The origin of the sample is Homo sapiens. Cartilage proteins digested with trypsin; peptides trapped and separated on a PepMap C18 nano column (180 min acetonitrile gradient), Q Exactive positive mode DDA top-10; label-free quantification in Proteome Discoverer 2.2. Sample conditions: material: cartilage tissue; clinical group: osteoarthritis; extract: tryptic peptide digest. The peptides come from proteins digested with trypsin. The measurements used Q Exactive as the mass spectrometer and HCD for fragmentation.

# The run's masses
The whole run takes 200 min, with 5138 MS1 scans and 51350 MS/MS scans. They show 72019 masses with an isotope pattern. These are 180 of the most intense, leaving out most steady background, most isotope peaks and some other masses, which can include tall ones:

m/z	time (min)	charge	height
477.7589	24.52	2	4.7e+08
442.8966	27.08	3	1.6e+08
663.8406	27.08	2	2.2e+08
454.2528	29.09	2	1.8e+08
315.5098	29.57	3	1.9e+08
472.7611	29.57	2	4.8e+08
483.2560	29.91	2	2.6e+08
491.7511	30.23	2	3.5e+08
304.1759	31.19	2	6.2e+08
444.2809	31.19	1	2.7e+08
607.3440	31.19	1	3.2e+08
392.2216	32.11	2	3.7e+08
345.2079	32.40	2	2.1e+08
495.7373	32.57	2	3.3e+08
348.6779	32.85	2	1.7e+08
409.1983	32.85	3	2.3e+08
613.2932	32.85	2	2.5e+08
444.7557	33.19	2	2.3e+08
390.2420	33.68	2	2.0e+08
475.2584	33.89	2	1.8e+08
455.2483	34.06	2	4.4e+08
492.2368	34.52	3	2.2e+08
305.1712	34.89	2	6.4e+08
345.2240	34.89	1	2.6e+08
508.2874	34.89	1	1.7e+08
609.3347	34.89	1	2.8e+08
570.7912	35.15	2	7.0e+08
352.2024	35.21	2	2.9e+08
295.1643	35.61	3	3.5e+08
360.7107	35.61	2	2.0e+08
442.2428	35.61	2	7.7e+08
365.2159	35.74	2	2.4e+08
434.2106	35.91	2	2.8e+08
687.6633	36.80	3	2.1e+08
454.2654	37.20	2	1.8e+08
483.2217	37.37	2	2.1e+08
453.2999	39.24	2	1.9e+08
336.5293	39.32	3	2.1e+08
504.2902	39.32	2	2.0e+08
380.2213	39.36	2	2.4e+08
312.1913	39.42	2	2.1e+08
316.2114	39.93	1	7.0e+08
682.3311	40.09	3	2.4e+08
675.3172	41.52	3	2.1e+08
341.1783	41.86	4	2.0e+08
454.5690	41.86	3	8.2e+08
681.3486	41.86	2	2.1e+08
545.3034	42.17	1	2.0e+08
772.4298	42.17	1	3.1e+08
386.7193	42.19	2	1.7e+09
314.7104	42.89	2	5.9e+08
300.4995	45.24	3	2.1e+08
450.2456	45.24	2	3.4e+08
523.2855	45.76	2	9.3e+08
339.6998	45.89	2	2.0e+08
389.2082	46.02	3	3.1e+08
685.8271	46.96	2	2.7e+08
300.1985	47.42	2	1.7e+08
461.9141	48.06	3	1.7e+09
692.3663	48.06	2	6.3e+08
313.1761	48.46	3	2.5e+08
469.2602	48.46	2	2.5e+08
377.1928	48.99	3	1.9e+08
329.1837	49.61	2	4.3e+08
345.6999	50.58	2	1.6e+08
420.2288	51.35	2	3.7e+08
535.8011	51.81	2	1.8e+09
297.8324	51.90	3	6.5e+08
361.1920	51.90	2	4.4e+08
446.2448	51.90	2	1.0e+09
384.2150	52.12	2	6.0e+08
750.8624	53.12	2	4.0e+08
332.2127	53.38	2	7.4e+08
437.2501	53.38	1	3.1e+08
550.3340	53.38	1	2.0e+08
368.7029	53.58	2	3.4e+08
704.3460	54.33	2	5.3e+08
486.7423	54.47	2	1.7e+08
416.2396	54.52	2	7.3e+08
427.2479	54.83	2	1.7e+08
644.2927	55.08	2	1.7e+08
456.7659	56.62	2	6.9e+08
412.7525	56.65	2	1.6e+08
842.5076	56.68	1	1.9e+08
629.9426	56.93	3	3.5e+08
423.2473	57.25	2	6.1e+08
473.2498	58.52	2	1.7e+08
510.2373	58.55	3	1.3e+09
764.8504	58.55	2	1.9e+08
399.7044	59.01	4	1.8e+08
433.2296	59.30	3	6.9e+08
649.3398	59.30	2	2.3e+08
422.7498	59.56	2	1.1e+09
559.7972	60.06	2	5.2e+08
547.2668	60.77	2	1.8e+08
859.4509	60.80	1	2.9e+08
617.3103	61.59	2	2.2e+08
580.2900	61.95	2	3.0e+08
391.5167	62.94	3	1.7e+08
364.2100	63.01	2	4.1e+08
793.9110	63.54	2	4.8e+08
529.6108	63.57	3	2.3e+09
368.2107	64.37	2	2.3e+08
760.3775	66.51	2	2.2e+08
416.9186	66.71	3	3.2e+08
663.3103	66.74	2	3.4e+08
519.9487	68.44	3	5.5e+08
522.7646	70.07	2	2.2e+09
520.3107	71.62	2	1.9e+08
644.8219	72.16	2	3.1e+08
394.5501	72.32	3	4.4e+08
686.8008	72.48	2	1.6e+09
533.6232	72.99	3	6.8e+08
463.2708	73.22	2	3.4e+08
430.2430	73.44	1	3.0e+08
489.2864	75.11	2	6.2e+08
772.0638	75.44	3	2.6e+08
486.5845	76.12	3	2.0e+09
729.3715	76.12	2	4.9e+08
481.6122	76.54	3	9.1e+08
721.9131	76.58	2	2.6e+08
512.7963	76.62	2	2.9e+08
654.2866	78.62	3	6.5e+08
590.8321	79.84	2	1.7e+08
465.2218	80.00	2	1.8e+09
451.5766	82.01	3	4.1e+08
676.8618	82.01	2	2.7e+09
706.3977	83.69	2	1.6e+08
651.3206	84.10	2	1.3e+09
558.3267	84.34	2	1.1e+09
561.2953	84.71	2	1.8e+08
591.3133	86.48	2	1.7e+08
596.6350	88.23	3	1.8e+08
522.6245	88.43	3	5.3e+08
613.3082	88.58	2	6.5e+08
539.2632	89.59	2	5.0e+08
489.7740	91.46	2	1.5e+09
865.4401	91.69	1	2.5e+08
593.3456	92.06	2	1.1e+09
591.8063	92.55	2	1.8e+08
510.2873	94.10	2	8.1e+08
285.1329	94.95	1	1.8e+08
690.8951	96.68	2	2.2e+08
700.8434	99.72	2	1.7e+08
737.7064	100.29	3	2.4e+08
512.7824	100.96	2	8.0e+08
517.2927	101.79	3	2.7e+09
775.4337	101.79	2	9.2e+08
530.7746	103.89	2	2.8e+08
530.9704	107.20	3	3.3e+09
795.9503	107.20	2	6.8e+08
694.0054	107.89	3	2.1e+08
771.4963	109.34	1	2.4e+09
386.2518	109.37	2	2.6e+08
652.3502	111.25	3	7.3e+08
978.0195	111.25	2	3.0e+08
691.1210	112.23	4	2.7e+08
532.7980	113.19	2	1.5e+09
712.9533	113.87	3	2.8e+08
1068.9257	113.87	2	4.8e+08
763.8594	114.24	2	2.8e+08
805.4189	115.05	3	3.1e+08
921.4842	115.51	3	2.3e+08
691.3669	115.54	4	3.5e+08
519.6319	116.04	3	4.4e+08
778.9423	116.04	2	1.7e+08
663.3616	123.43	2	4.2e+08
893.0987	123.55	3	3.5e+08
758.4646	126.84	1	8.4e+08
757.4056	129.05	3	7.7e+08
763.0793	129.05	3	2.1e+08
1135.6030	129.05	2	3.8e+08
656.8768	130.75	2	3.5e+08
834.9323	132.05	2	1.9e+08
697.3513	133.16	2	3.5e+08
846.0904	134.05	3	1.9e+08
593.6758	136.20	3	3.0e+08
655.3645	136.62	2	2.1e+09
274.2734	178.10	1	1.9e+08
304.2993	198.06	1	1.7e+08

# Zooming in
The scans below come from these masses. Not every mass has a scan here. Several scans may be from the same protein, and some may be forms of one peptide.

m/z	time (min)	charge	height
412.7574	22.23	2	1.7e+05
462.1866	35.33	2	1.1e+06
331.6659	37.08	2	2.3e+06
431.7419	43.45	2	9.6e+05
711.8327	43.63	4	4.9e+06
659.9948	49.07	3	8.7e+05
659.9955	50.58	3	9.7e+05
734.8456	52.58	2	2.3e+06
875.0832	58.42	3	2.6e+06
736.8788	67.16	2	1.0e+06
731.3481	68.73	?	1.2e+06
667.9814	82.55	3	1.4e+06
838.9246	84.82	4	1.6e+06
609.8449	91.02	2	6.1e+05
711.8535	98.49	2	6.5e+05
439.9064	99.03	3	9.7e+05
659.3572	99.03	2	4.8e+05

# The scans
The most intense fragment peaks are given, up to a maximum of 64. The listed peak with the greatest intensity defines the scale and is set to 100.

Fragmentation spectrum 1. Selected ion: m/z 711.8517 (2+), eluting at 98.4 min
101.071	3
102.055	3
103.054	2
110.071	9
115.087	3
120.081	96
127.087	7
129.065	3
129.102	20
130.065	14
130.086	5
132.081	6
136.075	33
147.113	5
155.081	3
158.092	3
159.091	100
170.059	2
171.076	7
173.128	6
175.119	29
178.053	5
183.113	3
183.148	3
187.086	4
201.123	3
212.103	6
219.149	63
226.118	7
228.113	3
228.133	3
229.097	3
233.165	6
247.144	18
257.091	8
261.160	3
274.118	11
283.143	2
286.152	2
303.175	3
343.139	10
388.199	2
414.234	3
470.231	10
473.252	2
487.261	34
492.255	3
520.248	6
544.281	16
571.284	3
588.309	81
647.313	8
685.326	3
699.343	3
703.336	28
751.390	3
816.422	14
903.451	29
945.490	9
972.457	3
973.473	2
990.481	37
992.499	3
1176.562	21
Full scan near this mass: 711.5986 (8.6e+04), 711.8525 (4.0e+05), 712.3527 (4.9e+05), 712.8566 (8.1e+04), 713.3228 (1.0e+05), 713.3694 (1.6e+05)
Interpretation: FVWSSLDTPSQR [high, 99%]
Source protein: Lymphocyte activation gene 3 protein (LAG3, P18627)
Fragment ions: 101.07 = Q immonium, 120.08 = F immonium, 158.09 = y1-NH3, 159.09 = W immonium, 173.13 = internal-SL-CO, 175.12 = y1, 183.11 = internal-SL-H2O, 201.12 = internal-SL, 219.15 = a2, 247.14 = b2, 274.12 = internal-WS, 286.15 = y2-NH3, 303.18 = y2, 470.23 = y4-NH3, 487.26 = y4, 571.28 = y5-NH3, 588.31 = y5, 685.33 = y6-H2O, 703.34 = y6, 816.42 = y7, 903.45 = y8, 990.48 = y9, 1176.56 = y10

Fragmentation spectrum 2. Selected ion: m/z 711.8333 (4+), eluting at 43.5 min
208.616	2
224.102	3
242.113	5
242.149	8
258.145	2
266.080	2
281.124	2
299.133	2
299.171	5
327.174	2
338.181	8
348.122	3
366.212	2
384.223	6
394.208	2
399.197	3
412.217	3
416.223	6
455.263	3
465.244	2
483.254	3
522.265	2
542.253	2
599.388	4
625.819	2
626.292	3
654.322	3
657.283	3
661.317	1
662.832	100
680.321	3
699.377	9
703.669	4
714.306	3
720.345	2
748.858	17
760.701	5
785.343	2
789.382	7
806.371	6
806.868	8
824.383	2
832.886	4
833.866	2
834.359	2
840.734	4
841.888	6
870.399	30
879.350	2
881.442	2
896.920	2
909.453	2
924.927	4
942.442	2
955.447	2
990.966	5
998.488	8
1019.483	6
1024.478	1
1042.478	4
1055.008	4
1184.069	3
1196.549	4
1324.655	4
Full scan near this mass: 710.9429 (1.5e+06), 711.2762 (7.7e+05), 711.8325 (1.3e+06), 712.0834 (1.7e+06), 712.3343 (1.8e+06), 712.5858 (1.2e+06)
Interpretation: not identified

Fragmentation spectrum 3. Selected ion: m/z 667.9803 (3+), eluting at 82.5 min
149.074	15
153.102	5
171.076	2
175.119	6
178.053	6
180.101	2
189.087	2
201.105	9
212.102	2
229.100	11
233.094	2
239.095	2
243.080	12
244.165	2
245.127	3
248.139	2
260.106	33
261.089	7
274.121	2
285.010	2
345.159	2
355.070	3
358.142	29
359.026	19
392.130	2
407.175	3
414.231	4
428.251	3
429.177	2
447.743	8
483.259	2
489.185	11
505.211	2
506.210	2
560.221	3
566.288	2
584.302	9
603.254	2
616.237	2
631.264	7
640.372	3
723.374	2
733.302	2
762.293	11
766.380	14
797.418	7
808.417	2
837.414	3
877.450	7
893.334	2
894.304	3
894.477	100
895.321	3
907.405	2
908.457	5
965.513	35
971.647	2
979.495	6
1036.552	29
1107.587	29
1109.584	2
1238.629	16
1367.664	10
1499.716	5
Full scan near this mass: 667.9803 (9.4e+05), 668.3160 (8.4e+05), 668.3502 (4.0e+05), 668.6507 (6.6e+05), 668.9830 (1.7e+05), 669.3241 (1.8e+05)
Interpretation: MQFPMEMAAAPGRP(ox)GPP(ox)GK [medium, 70%]; something else [very low, 30%]
Source protein: Collagen alpha-1(XVI) chain (COL16A1, Q07092), if the peptide is right
Fragment ions: 171.08 = internal-P(ox)G, 201.11 = internal-PM-CO, 229.10 = internal-PM, 233.09 = internal-ME-CO, 243.08 = b2-NH3, 245.13 = internal-FP, 260.11 = b2, 261.09 = internal-ME, 274.12 = internal-MAA, 345.16 = internal-MAAA, 358.14 = internal-PME, 392.13 = internal-MEM, 407.18 = b3, 414.23 = y4, 447.74 = y9 2+, 483.26 = y10 2+, 489.19 = internal-PMEM, 505.21 = internal-FPME, 560.22 = internal-PMEMA, 584.30 = y6, 723.37 = y7-NH3, 797.42 = y8, 877.45 = y9-NH3, 894.48 = y9, 965.51 = y10, 1036.55 = y11, 1107.59 = y12, 1238.63 = y13, 1367.66 = y14

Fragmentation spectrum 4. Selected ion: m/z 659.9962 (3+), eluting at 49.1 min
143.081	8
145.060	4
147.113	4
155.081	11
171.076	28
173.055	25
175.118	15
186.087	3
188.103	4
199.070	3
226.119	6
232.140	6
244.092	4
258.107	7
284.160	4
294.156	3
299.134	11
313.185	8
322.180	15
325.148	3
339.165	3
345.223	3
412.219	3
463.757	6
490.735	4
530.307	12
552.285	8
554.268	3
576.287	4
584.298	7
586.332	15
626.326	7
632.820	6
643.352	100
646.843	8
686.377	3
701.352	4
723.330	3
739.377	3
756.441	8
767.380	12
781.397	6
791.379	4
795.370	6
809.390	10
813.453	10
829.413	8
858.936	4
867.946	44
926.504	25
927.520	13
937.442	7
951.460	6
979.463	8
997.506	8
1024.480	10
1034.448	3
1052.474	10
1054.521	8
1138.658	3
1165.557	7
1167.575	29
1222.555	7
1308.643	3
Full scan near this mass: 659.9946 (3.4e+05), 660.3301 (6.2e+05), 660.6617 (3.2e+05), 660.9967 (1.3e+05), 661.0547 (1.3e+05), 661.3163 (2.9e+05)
Interpretation: DGAPGRP(ox)GAP(ox)GSP(ox)GLP(ox)GQIGR [medium, 65%]; DGAP(ox)GRPGAP(ox)GSP(ox)GLP(ox)GQIGR [very low, 5%]; something else [very low, 30%]
Source protein: Collagen alpha-1(XVI) chain (COL16A1, Q07092), if the peptide is right
Fragment ions (first sequence): 143.08 = internal-P(ox)G-CO, 145.06 = a2, 155.08 = internal-PG, 171.08 = internal-P(ox)G, 173.06 = b2, 175.12 = y1, 186.09 = internal-GQ, 226.12 = internal-GAP, 232.14 = y2, 244.09 = b3, 258.11 = internal-P(ox)GS, 284.16 = internal-P(ox)GL, 299.13 = internal-P(ox)GQ, 322.18 = y6 2+, 345.22 = y3, 412.22 = internal-LP(ox)GQ, 463.76 = y9 2+, 530.31 = y5, 552.29 = internal-PGRP(ox)GA, 554.27 = b6, 626.33 = y6-NH3, 643.35 = y6, 756.44 = y7, 767.38 = a9, 795.37 = b9, 813.45 = y8, 858.94 = y18-H2O 2+, 867.95 = y18 2+, 926.50 = y9, 1024.48 = a12, 1052.47 = b12, 1222.56 = b14

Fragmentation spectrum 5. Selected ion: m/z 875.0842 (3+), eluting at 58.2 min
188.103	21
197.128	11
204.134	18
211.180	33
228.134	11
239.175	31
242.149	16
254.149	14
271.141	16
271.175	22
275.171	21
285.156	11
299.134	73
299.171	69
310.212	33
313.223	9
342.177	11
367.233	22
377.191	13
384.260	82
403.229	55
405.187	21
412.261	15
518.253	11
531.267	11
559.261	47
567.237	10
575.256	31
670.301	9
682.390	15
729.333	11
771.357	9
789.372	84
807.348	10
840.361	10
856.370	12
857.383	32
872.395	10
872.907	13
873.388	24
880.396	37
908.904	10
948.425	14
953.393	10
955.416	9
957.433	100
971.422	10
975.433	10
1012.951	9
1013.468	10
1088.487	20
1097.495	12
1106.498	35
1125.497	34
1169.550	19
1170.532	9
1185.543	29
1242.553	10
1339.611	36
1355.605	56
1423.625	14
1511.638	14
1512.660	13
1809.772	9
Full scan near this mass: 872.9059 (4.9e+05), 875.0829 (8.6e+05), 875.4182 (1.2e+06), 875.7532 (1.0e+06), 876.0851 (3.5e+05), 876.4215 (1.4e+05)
Interpretation: GLAGLP(ox)GQPGPP(ox)GHP(ox)GPP(ox)GEP(ox)GTDGAAGK [low, 50%]; GLAGLP(ox)GQPGP(ox)P(ox)GHPGPP(ox)GEP(ox)GTDGAAGK [very low, 10%]; something else [low, 40%]
Source protein: Collagen alpha-1(XVI) chain (COL16A1, Q07092), if the peptide is right
Fragment ions (first sequence): 204.13 = y2, 242.15 = b3, 271.18 = a4, 275.17 = y3, 299.13 = internal-P(ox)GQ, 299.17 = b4, 403.23 = y5, 405.19 = internal-PP(ox)GH, 518.25 = y6, 559.26 = internal-PGPP(ox)GH, 567.24 = internal-P(ox)GPP(ox)GE, 575.26 = internal-PP(ox)GHP(ox)G, 771.36 = y9-H2O, 789.37 = y9, 880.40 = y19 2+, 908.90 = y20 2+, 948.43 = y21-H2O 2+, 957.43 = y21 2+, 975.43 = y11, 1012.95 = y22-NH3 2+, 1088.49 = y12, 1097.50 = y24-H2O 2+, 1106.50 = y24 2+, 1185.54 = y13, 1242.55 = y14, 1355.61 = y15

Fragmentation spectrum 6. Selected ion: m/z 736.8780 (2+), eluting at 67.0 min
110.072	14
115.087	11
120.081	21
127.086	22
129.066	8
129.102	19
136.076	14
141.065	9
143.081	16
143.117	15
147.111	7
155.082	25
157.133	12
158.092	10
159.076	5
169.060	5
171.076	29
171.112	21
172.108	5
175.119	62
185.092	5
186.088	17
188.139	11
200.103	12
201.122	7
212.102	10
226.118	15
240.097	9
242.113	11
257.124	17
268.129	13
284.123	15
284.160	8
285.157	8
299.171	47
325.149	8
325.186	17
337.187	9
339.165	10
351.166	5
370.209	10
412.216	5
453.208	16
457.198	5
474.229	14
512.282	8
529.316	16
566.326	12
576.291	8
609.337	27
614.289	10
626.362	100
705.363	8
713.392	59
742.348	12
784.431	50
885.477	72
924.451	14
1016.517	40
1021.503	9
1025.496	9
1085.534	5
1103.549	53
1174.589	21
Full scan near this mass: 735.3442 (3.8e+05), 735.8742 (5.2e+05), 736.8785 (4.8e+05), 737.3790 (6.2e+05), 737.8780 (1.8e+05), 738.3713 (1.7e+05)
Interpretation: LGQASMTASPPGSLR [high, 99%]
Source protein: Lymphocyte activation gene 3 protein (LAG3, P18627)
Fragment ions: 127.09 = internal-PG-CO, 141.07 = internal-AS-H2O, 143.12 = a2, 155.08 = internal-PG, 158.09 = y1-NH3, 159.08 = internal-AS, 171.11 = b2, 172.11 = internal-QA-CO, 175.12 = y1, 185.09 = internal-SP, 186.09 = internal-GQ, 200.10 = internal-QA, 201.12 = internal-SL, 242.11 = internal-PGS, 257.12 = internal-GQA, 299.17 = b3, 339.17 = internal-SPPG, 370.21 = b4, 512.28 = y5-NH3, 609.34 = y6-NH3, 626.36 = y6, 713.39 = y7, 742.35 = b8-H2O, 784.43 = y8, 885.48 = y9, 1016.52 = y10, 1085.53 = y11-H2O, 1103.55 = y11, 1174.59 = y12

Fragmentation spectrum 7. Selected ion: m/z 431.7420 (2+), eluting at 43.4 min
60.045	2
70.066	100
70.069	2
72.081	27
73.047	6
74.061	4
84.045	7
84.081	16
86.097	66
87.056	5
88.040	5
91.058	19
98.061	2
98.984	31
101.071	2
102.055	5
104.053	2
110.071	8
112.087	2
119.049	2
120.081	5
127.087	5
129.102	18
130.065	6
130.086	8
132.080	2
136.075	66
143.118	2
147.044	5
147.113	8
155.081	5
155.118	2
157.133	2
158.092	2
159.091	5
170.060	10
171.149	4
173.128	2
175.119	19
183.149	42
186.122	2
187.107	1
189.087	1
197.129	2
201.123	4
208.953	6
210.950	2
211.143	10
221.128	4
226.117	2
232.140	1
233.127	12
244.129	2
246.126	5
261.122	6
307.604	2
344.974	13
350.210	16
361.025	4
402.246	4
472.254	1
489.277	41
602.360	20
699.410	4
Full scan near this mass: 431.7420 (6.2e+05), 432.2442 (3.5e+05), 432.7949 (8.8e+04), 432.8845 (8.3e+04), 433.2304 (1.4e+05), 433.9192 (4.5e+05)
Interpretation: LM(ox)LSVAGR [low, 60%]; something else [low, 40%]
Source protein: Collagen alpha-1(XVI) chain (COL16A1, Q07092), if the peptide is right
Fragment ions: 60.05 = S immonium, 72.08 = V immonium, 86.10 = L/I immonium, 104.05 = M immonium, 112.09 = R-NH3 immonium, 158.09 = y1-NH3, 175.12 = y1, 197.13 = b2-CH4SO, 232.14 = y2, 402.25 = y4, 472.25 = y5-NH3, 489.28 = y5, 602.36 = y6

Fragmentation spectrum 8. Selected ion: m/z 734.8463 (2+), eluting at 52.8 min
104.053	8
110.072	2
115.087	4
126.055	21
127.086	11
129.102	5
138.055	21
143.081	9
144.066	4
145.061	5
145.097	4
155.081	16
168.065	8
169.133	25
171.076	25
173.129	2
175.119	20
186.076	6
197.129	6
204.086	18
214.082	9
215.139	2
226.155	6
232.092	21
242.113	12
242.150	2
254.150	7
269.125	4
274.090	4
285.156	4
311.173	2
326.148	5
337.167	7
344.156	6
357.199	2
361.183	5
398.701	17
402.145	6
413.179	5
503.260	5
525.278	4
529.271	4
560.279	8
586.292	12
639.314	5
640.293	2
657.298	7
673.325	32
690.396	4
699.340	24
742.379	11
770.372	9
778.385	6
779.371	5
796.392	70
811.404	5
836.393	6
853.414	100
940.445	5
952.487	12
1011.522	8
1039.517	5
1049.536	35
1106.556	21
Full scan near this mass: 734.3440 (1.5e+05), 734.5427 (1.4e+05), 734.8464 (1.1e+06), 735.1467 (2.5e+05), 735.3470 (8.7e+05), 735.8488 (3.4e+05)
Interpretation: SGSMGPVGPP(ox)GPAGER [high, 98%]
Source protein: Collagen alpha-1(XVI) chain (COL16A1, Q07092)
Fragment ions: 104.05 = M immonium, 127.09 = internal-GP-CO, 143.08 = internal-P(ox)G-CO, 145.06 = b2, 155.08 = internal-GP, 169.13 = internal-PV-CO, 171.08 = internal-P(ox)G, 175.12 = y1, 197.13 = internal-PV, 214.08 = b3-H2O, 232.09 = b3, 254.15 = internal-GPV, 311.17 = internal-GPVG, 344.16 = y3-NH3, 361.18 = y3, 398.70 = y8 2+, 402.15 = b5-H2O, 525.28 = y11 2+, 529.27 = y5, 586.29 = y6, 699.34 = y7, 778.39 = y8-H2O, 779.37 = y8-NH3, 796.39 = y8, 836.39 = y9-NH3, 853.41 = y9, 952.49 = y10, 1049.54 = y11, 1106.56 = y12

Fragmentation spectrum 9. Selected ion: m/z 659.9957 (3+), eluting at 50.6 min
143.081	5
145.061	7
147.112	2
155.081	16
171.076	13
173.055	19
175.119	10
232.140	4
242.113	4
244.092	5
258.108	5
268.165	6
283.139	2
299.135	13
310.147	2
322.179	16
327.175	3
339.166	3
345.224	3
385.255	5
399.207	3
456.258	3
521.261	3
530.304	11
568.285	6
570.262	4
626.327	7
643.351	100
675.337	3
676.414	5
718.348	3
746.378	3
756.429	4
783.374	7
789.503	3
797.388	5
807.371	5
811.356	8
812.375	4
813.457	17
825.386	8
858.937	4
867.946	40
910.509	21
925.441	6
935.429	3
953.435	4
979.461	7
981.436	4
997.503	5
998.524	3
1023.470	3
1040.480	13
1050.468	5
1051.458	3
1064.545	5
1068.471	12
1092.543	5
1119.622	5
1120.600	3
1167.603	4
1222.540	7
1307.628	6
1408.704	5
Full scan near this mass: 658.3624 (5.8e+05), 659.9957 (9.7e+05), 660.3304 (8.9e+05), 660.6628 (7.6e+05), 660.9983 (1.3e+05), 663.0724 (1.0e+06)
Interpretation: DGAP(ox)GRP(ox)GAP(ox)GSPGLP(ox)GQIGR [medium, 70%]; something else [very low, 30%]
Source protein: Collagen alpha-1(XVI) chain (COL16A1, Q07092), if the peptide is right
Fragment ions: 143.08 = internal-P(ox)G-CO, 145.06 = a2, 155.08 = internal-PG, 171.08 = internal-P(ox)G, 173.06 = b2, 175.12 = y1, 232.14 = y2, 242.11 = internal-GAP(ox), 244.09 = b3, 258.11 = internal-P(ox)GS, 268.17 = internal-PGL, 299.14 = internal-P(ox)GQ, 322.18 = y6 2+, 327.18 = internal-P(ox)GR, 345.22 = y3, 456.26 = y4-NH3, 530.30 = y5, 568.29 = internal-P(ox)GRP(ox)GA, 570.26 = b6, 626.33 = y6-NH3, 643.35 = y6, 756.43 = y7, 813.46 = y8, 858.94 = y18-H2O 2+, 867.95 = y18 2+, 910.51 = y9, 953.44 = a11, 981.44 = b11, 1040.48 = a12, 1068.47 = b12, 1167.60 = y12, 1222.54 = b14, 1408.70 = y15

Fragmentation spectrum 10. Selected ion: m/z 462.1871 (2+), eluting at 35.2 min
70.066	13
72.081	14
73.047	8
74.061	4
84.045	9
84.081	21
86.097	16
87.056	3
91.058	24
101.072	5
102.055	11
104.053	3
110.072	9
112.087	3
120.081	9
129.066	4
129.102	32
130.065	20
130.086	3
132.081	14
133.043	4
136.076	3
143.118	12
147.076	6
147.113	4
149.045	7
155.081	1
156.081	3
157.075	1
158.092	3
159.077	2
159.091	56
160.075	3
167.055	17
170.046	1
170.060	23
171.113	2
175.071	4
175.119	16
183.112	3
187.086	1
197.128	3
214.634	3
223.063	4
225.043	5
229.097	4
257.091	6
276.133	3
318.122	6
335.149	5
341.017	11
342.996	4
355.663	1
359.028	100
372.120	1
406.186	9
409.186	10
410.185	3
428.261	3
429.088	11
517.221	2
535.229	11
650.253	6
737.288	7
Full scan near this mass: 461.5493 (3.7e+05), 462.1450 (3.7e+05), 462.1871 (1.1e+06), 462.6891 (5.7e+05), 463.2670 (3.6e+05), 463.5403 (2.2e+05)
Interpretation: WSDEAC(cam)R [high, 99%]
Source protein: C-type lectin domain family 3 member A (CLEC3A, O75596)
Fragment ions: 84.05 = E-H2O immonium, 102.06 = E immonium, 112.09 = R-NH3 immonium, 133.04 = C(cam) immonium, 158.09 = y1-NH3, 159.09 = W immonium, 175.12 = y1, 318.12 = y2-NH3, 335.15 = y2, 406.19 = y3, 517.22 = y4-H2O, 535.23 = y4, 650.25 = y5, 737.29 = y6

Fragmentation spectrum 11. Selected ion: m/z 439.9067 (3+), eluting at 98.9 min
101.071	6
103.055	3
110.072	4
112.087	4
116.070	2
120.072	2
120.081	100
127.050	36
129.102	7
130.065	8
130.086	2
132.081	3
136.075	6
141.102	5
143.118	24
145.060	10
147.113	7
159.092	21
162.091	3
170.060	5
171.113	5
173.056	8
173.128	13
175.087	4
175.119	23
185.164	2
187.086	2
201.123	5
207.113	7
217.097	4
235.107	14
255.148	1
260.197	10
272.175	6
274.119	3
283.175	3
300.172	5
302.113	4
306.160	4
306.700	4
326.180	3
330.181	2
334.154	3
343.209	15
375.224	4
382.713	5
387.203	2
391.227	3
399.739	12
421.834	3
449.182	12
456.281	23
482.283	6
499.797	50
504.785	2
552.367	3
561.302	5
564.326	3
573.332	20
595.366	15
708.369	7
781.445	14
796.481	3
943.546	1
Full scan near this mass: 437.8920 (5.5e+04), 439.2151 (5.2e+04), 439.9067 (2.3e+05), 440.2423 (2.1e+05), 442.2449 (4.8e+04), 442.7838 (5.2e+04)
Interpretation: GDFSLWLRPAR [high, 99%]
Source protein: Lymphocyte activation gene 3 protein (LAG3, P18627)
Fragment ions: 112.09 = R-NH3 immonium, 120.08 = F immonium, 145.06 = a2, 159.09 = W immonium, 173.06 = b2, 173.13 = internal-SL-CO, 175.12 = y1, 201.12 = internal-SL, 207.11 = internal-FS-CO, 217.10 = internal-FS-H2O, 235.11 = internal-FS, 272.18 = internal-LW-CO, 300.17 = internal-LW, 302.11 = b3-H2O, 306.70 = y5 2+, 326.18 = y3-NH3, 343.21 = y3, 387.20 = internal-SLW, 391.23 = y6-NH3 2+, 399.74 = y6 2+, 456.28 = y7 2+, 482.28 = y4-NH3, 499.80 = y8 2+, 564.33 = y9-H2O 2+, 573.33 = y9 2+, 595.37 = y5-NH3, 781.45 = y6-NH3

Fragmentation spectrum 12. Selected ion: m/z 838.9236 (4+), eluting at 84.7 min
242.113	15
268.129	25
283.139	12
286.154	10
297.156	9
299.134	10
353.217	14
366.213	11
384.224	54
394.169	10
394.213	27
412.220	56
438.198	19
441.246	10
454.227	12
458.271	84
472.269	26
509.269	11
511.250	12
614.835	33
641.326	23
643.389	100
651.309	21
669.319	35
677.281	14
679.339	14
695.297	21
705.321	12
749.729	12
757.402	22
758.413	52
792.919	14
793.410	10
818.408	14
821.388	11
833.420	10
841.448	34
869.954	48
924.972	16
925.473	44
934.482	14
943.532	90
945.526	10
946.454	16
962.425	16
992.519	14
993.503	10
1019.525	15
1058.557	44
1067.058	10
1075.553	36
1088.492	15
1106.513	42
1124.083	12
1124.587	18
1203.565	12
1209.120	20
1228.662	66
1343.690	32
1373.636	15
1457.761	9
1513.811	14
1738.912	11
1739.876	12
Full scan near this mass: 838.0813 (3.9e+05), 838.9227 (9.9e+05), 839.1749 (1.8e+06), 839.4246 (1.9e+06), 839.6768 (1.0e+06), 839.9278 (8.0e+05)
Interpretation: GPSGLP(ox)GSP(ox)GPP(ox)GPP(ox)GIQGPAGLDGLDGKDGKP(ox)GLR [medium, 65%]; something else [very low, 35%]
Source protein: Collagen alpha-1(XVI) chain (COL16A1, Q07092), if the peptide is right
Fragment ions: 242.11 = b3, 268.13 = internal-P(ox)GP, 283.14 = internal-QGP, 299.13 = b4, 384.22 = a5, 412.22 = b5, 438.20 = internal-P(ox)GPP(ox)G, 441.25 = y4-NH3, 454.23 = internal-PAGLD, 458.27 = y4, 472.27 = y9 2+, 509.27 = internal-PP(ox)GIQ, 511.25 = internal-PAGLDG, 614.84 = y12 2+, 641.33 = a8, 643.39 = y6, 651.31 = b8-H2O, 669.32 = b8, 749.73 = y23 3+, 757.40 = y15 2+, 758.41 = y7, 792.92 = y16 2+, 841.45 = y17 2+, 869.95 = y18 2+, 924.97 = y19-H2O 2+, 925.47 = y19-NH3 2+, 943.53 = y9, 1058.56 = y10, 1067.06 = y22-NH3 2+, 1075.55 = y22 2+, 1088.49 = b13-H2O, 1106.51 = b13, 1124.08 = y23 2+, 1124.59 = y23 2+ isotope, 1203.57 = b14, 1209.12 = y25 2+, 1228.66 = y12, 1343.69 = y13, 1373.64 = b16, 1738.91 = y18

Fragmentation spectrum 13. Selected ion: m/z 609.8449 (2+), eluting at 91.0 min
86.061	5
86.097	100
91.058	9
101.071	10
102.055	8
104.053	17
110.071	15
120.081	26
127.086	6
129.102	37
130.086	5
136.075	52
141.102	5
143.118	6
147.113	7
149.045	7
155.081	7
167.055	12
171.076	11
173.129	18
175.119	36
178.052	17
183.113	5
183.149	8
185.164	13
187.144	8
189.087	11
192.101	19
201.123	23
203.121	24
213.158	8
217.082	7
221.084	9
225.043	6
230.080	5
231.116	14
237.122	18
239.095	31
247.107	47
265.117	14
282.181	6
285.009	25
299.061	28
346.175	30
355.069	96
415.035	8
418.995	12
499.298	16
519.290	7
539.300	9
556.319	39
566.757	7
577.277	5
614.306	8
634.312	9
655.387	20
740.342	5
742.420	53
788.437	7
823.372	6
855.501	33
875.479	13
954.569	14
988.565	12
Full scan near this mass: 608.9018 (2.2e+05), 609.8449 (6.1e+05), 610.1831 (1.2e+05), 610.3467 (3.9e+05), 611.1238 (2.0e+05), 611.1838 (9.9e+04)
Interpretation: YTVLSVGPGGLR [high, 99%]
Source protein: Lymphocyte activation gene 3 protein (LAG3, P18627)
Fragment ions: 86.10 = L/I immonium, 127.09 = internal-GP-CO, 136.08 = Y immonium, 155.08 = internal-GP, 173.13 = internal-TV-CO, 175.12 = y1, 183.11 = internal-TV-H2O, 185.16 = internal-VL-CO, 201.12 = internal-TV, 213.16 = internal-VL, 237.12 = a2, 247.11 = b2-H2O, 265.12 = b2, 346.18 = b3-H2O, 499.30 = y5, 556.32 = y6, 655.39 = y7, 742.42 = y8, 855.50 = y9, 954.57 = y10

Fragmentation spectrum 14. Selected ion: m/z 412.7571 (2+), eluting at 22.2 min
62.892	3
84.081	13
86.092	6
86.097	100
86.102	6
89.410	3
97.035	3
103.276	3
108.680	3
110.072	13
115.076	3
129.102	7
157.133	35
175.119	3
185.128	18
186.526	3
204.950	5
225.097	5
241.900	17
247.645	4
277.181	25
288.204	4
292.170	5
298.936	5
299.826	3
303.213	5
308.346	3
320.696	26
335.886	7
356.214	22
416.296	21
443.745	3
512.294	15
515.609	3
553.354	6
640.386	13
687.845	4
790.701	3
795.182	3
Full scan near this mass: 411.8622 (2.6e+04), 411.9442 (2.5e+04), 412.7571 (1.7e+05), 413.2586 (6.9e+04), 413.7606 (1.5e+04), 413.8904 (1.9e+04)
Interpretation: LASHLRK [fairly high, 85%]; something else [very low, 15%]
Source protein: Apolipoprotein E (APOE, P02649)
Fragment ions: 84.08 = K-NH3 immonium, 86.10 = L/I immonium, 110.07 = H immonium, 129.10 = y1-H2O, 157.13 = a2, 185.13 = b2, 225.10 = internal-SH, 277.18 = y4 2+, 303.21 = y2, 320.70 = y5 2+, 356.21 = y6 2+, 416.30 = y3, 553.35 = y4, 640.39 = y5

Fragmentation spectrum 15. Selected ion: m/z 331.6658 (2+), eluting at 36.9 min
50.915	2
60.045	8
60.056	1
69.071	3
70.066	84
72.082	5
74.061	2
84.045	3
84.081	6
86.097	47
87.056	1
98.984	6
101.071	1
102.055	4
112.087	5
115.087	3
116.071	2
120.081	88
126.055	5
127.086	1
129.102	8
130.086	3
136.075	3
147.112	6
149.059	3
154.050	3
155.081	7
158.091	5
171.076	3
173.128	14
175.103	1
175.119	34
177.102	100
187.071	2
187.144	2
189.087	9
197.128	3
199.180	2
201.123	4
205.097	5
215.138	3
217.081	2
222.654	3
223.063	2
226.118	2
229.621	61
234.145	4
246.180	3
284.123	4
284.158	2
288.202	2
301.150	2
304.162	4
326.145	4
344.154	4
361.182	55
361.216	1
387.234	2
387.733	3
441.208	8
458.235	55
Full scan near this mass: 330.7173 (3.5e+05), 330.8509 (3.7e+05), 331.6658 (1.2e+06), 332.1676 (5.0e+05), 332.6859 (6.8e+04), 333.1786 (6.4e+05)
Interpretation: unassigned

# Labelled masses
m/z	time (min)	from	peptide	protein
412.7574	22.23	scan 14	LASHLRK	APOE
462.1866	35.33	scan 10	WSDEAC(cam)R	CLEC3A
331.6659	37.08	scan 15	unassigned	-
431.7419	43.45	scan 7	LM(ox)LSVAGR (uncertain)	COL16A1, if the peptide is right
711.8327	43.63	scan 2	unassigned	-
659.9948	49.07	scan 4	DGAPGRP(ox)GAP(ox)GSP(ox)GLP(ox)GQIGR (uncertain)	COL16A1, if the peptide is right
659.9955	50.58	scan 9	DGAP(ox)GRP(ox)GAP(ox)GSPGLP(ox)GQIGR (uncertain)	COL16A1, if the peptide is right
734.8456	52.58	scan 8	SGSMGPVGPP(ox)GPAGER	COL16A1
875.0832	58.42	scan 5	GLAGLP(ox)GQPGPP(ox)GHP(ox)GPP(ox)GEP(ox)GTDGAAGK (uncertain)	COL16A1, if the peptide is right
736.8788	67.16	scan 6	LGQASMTASPPGSLR	LAG3
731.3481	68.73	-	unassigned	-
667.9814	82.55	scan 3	MQFPMEMAAAPGRP(ox)GPP(ox)GK (uncertain)	COL16A1, if the peptide is right
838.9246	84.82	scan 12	GPSGLP(ox)GSP(ox)GPP(ox)GPP(ox)GIQGPAGLDGLDGKDGKP(ox)GLR (uncertain)	COL16A1, if the peptide is right
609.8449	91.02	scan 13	YTVLSVGPGGLR	LAG3
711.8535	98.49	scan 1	FVWSSLDTPSQR	LAG3
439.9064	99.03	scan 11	GDFSLWLRPAR	LAG3
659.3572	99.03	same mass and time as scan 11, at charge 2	GDFSLWLRPAR	LAG3

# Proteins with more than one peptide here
- Scans 1, 6, 11 and 13: 4 peptides of Lymphocyte activation gene 3 protein (LAG3, P18627). These scans cover residues 99-110, 130-140, 166-180 and 380-391 of its 525 residues.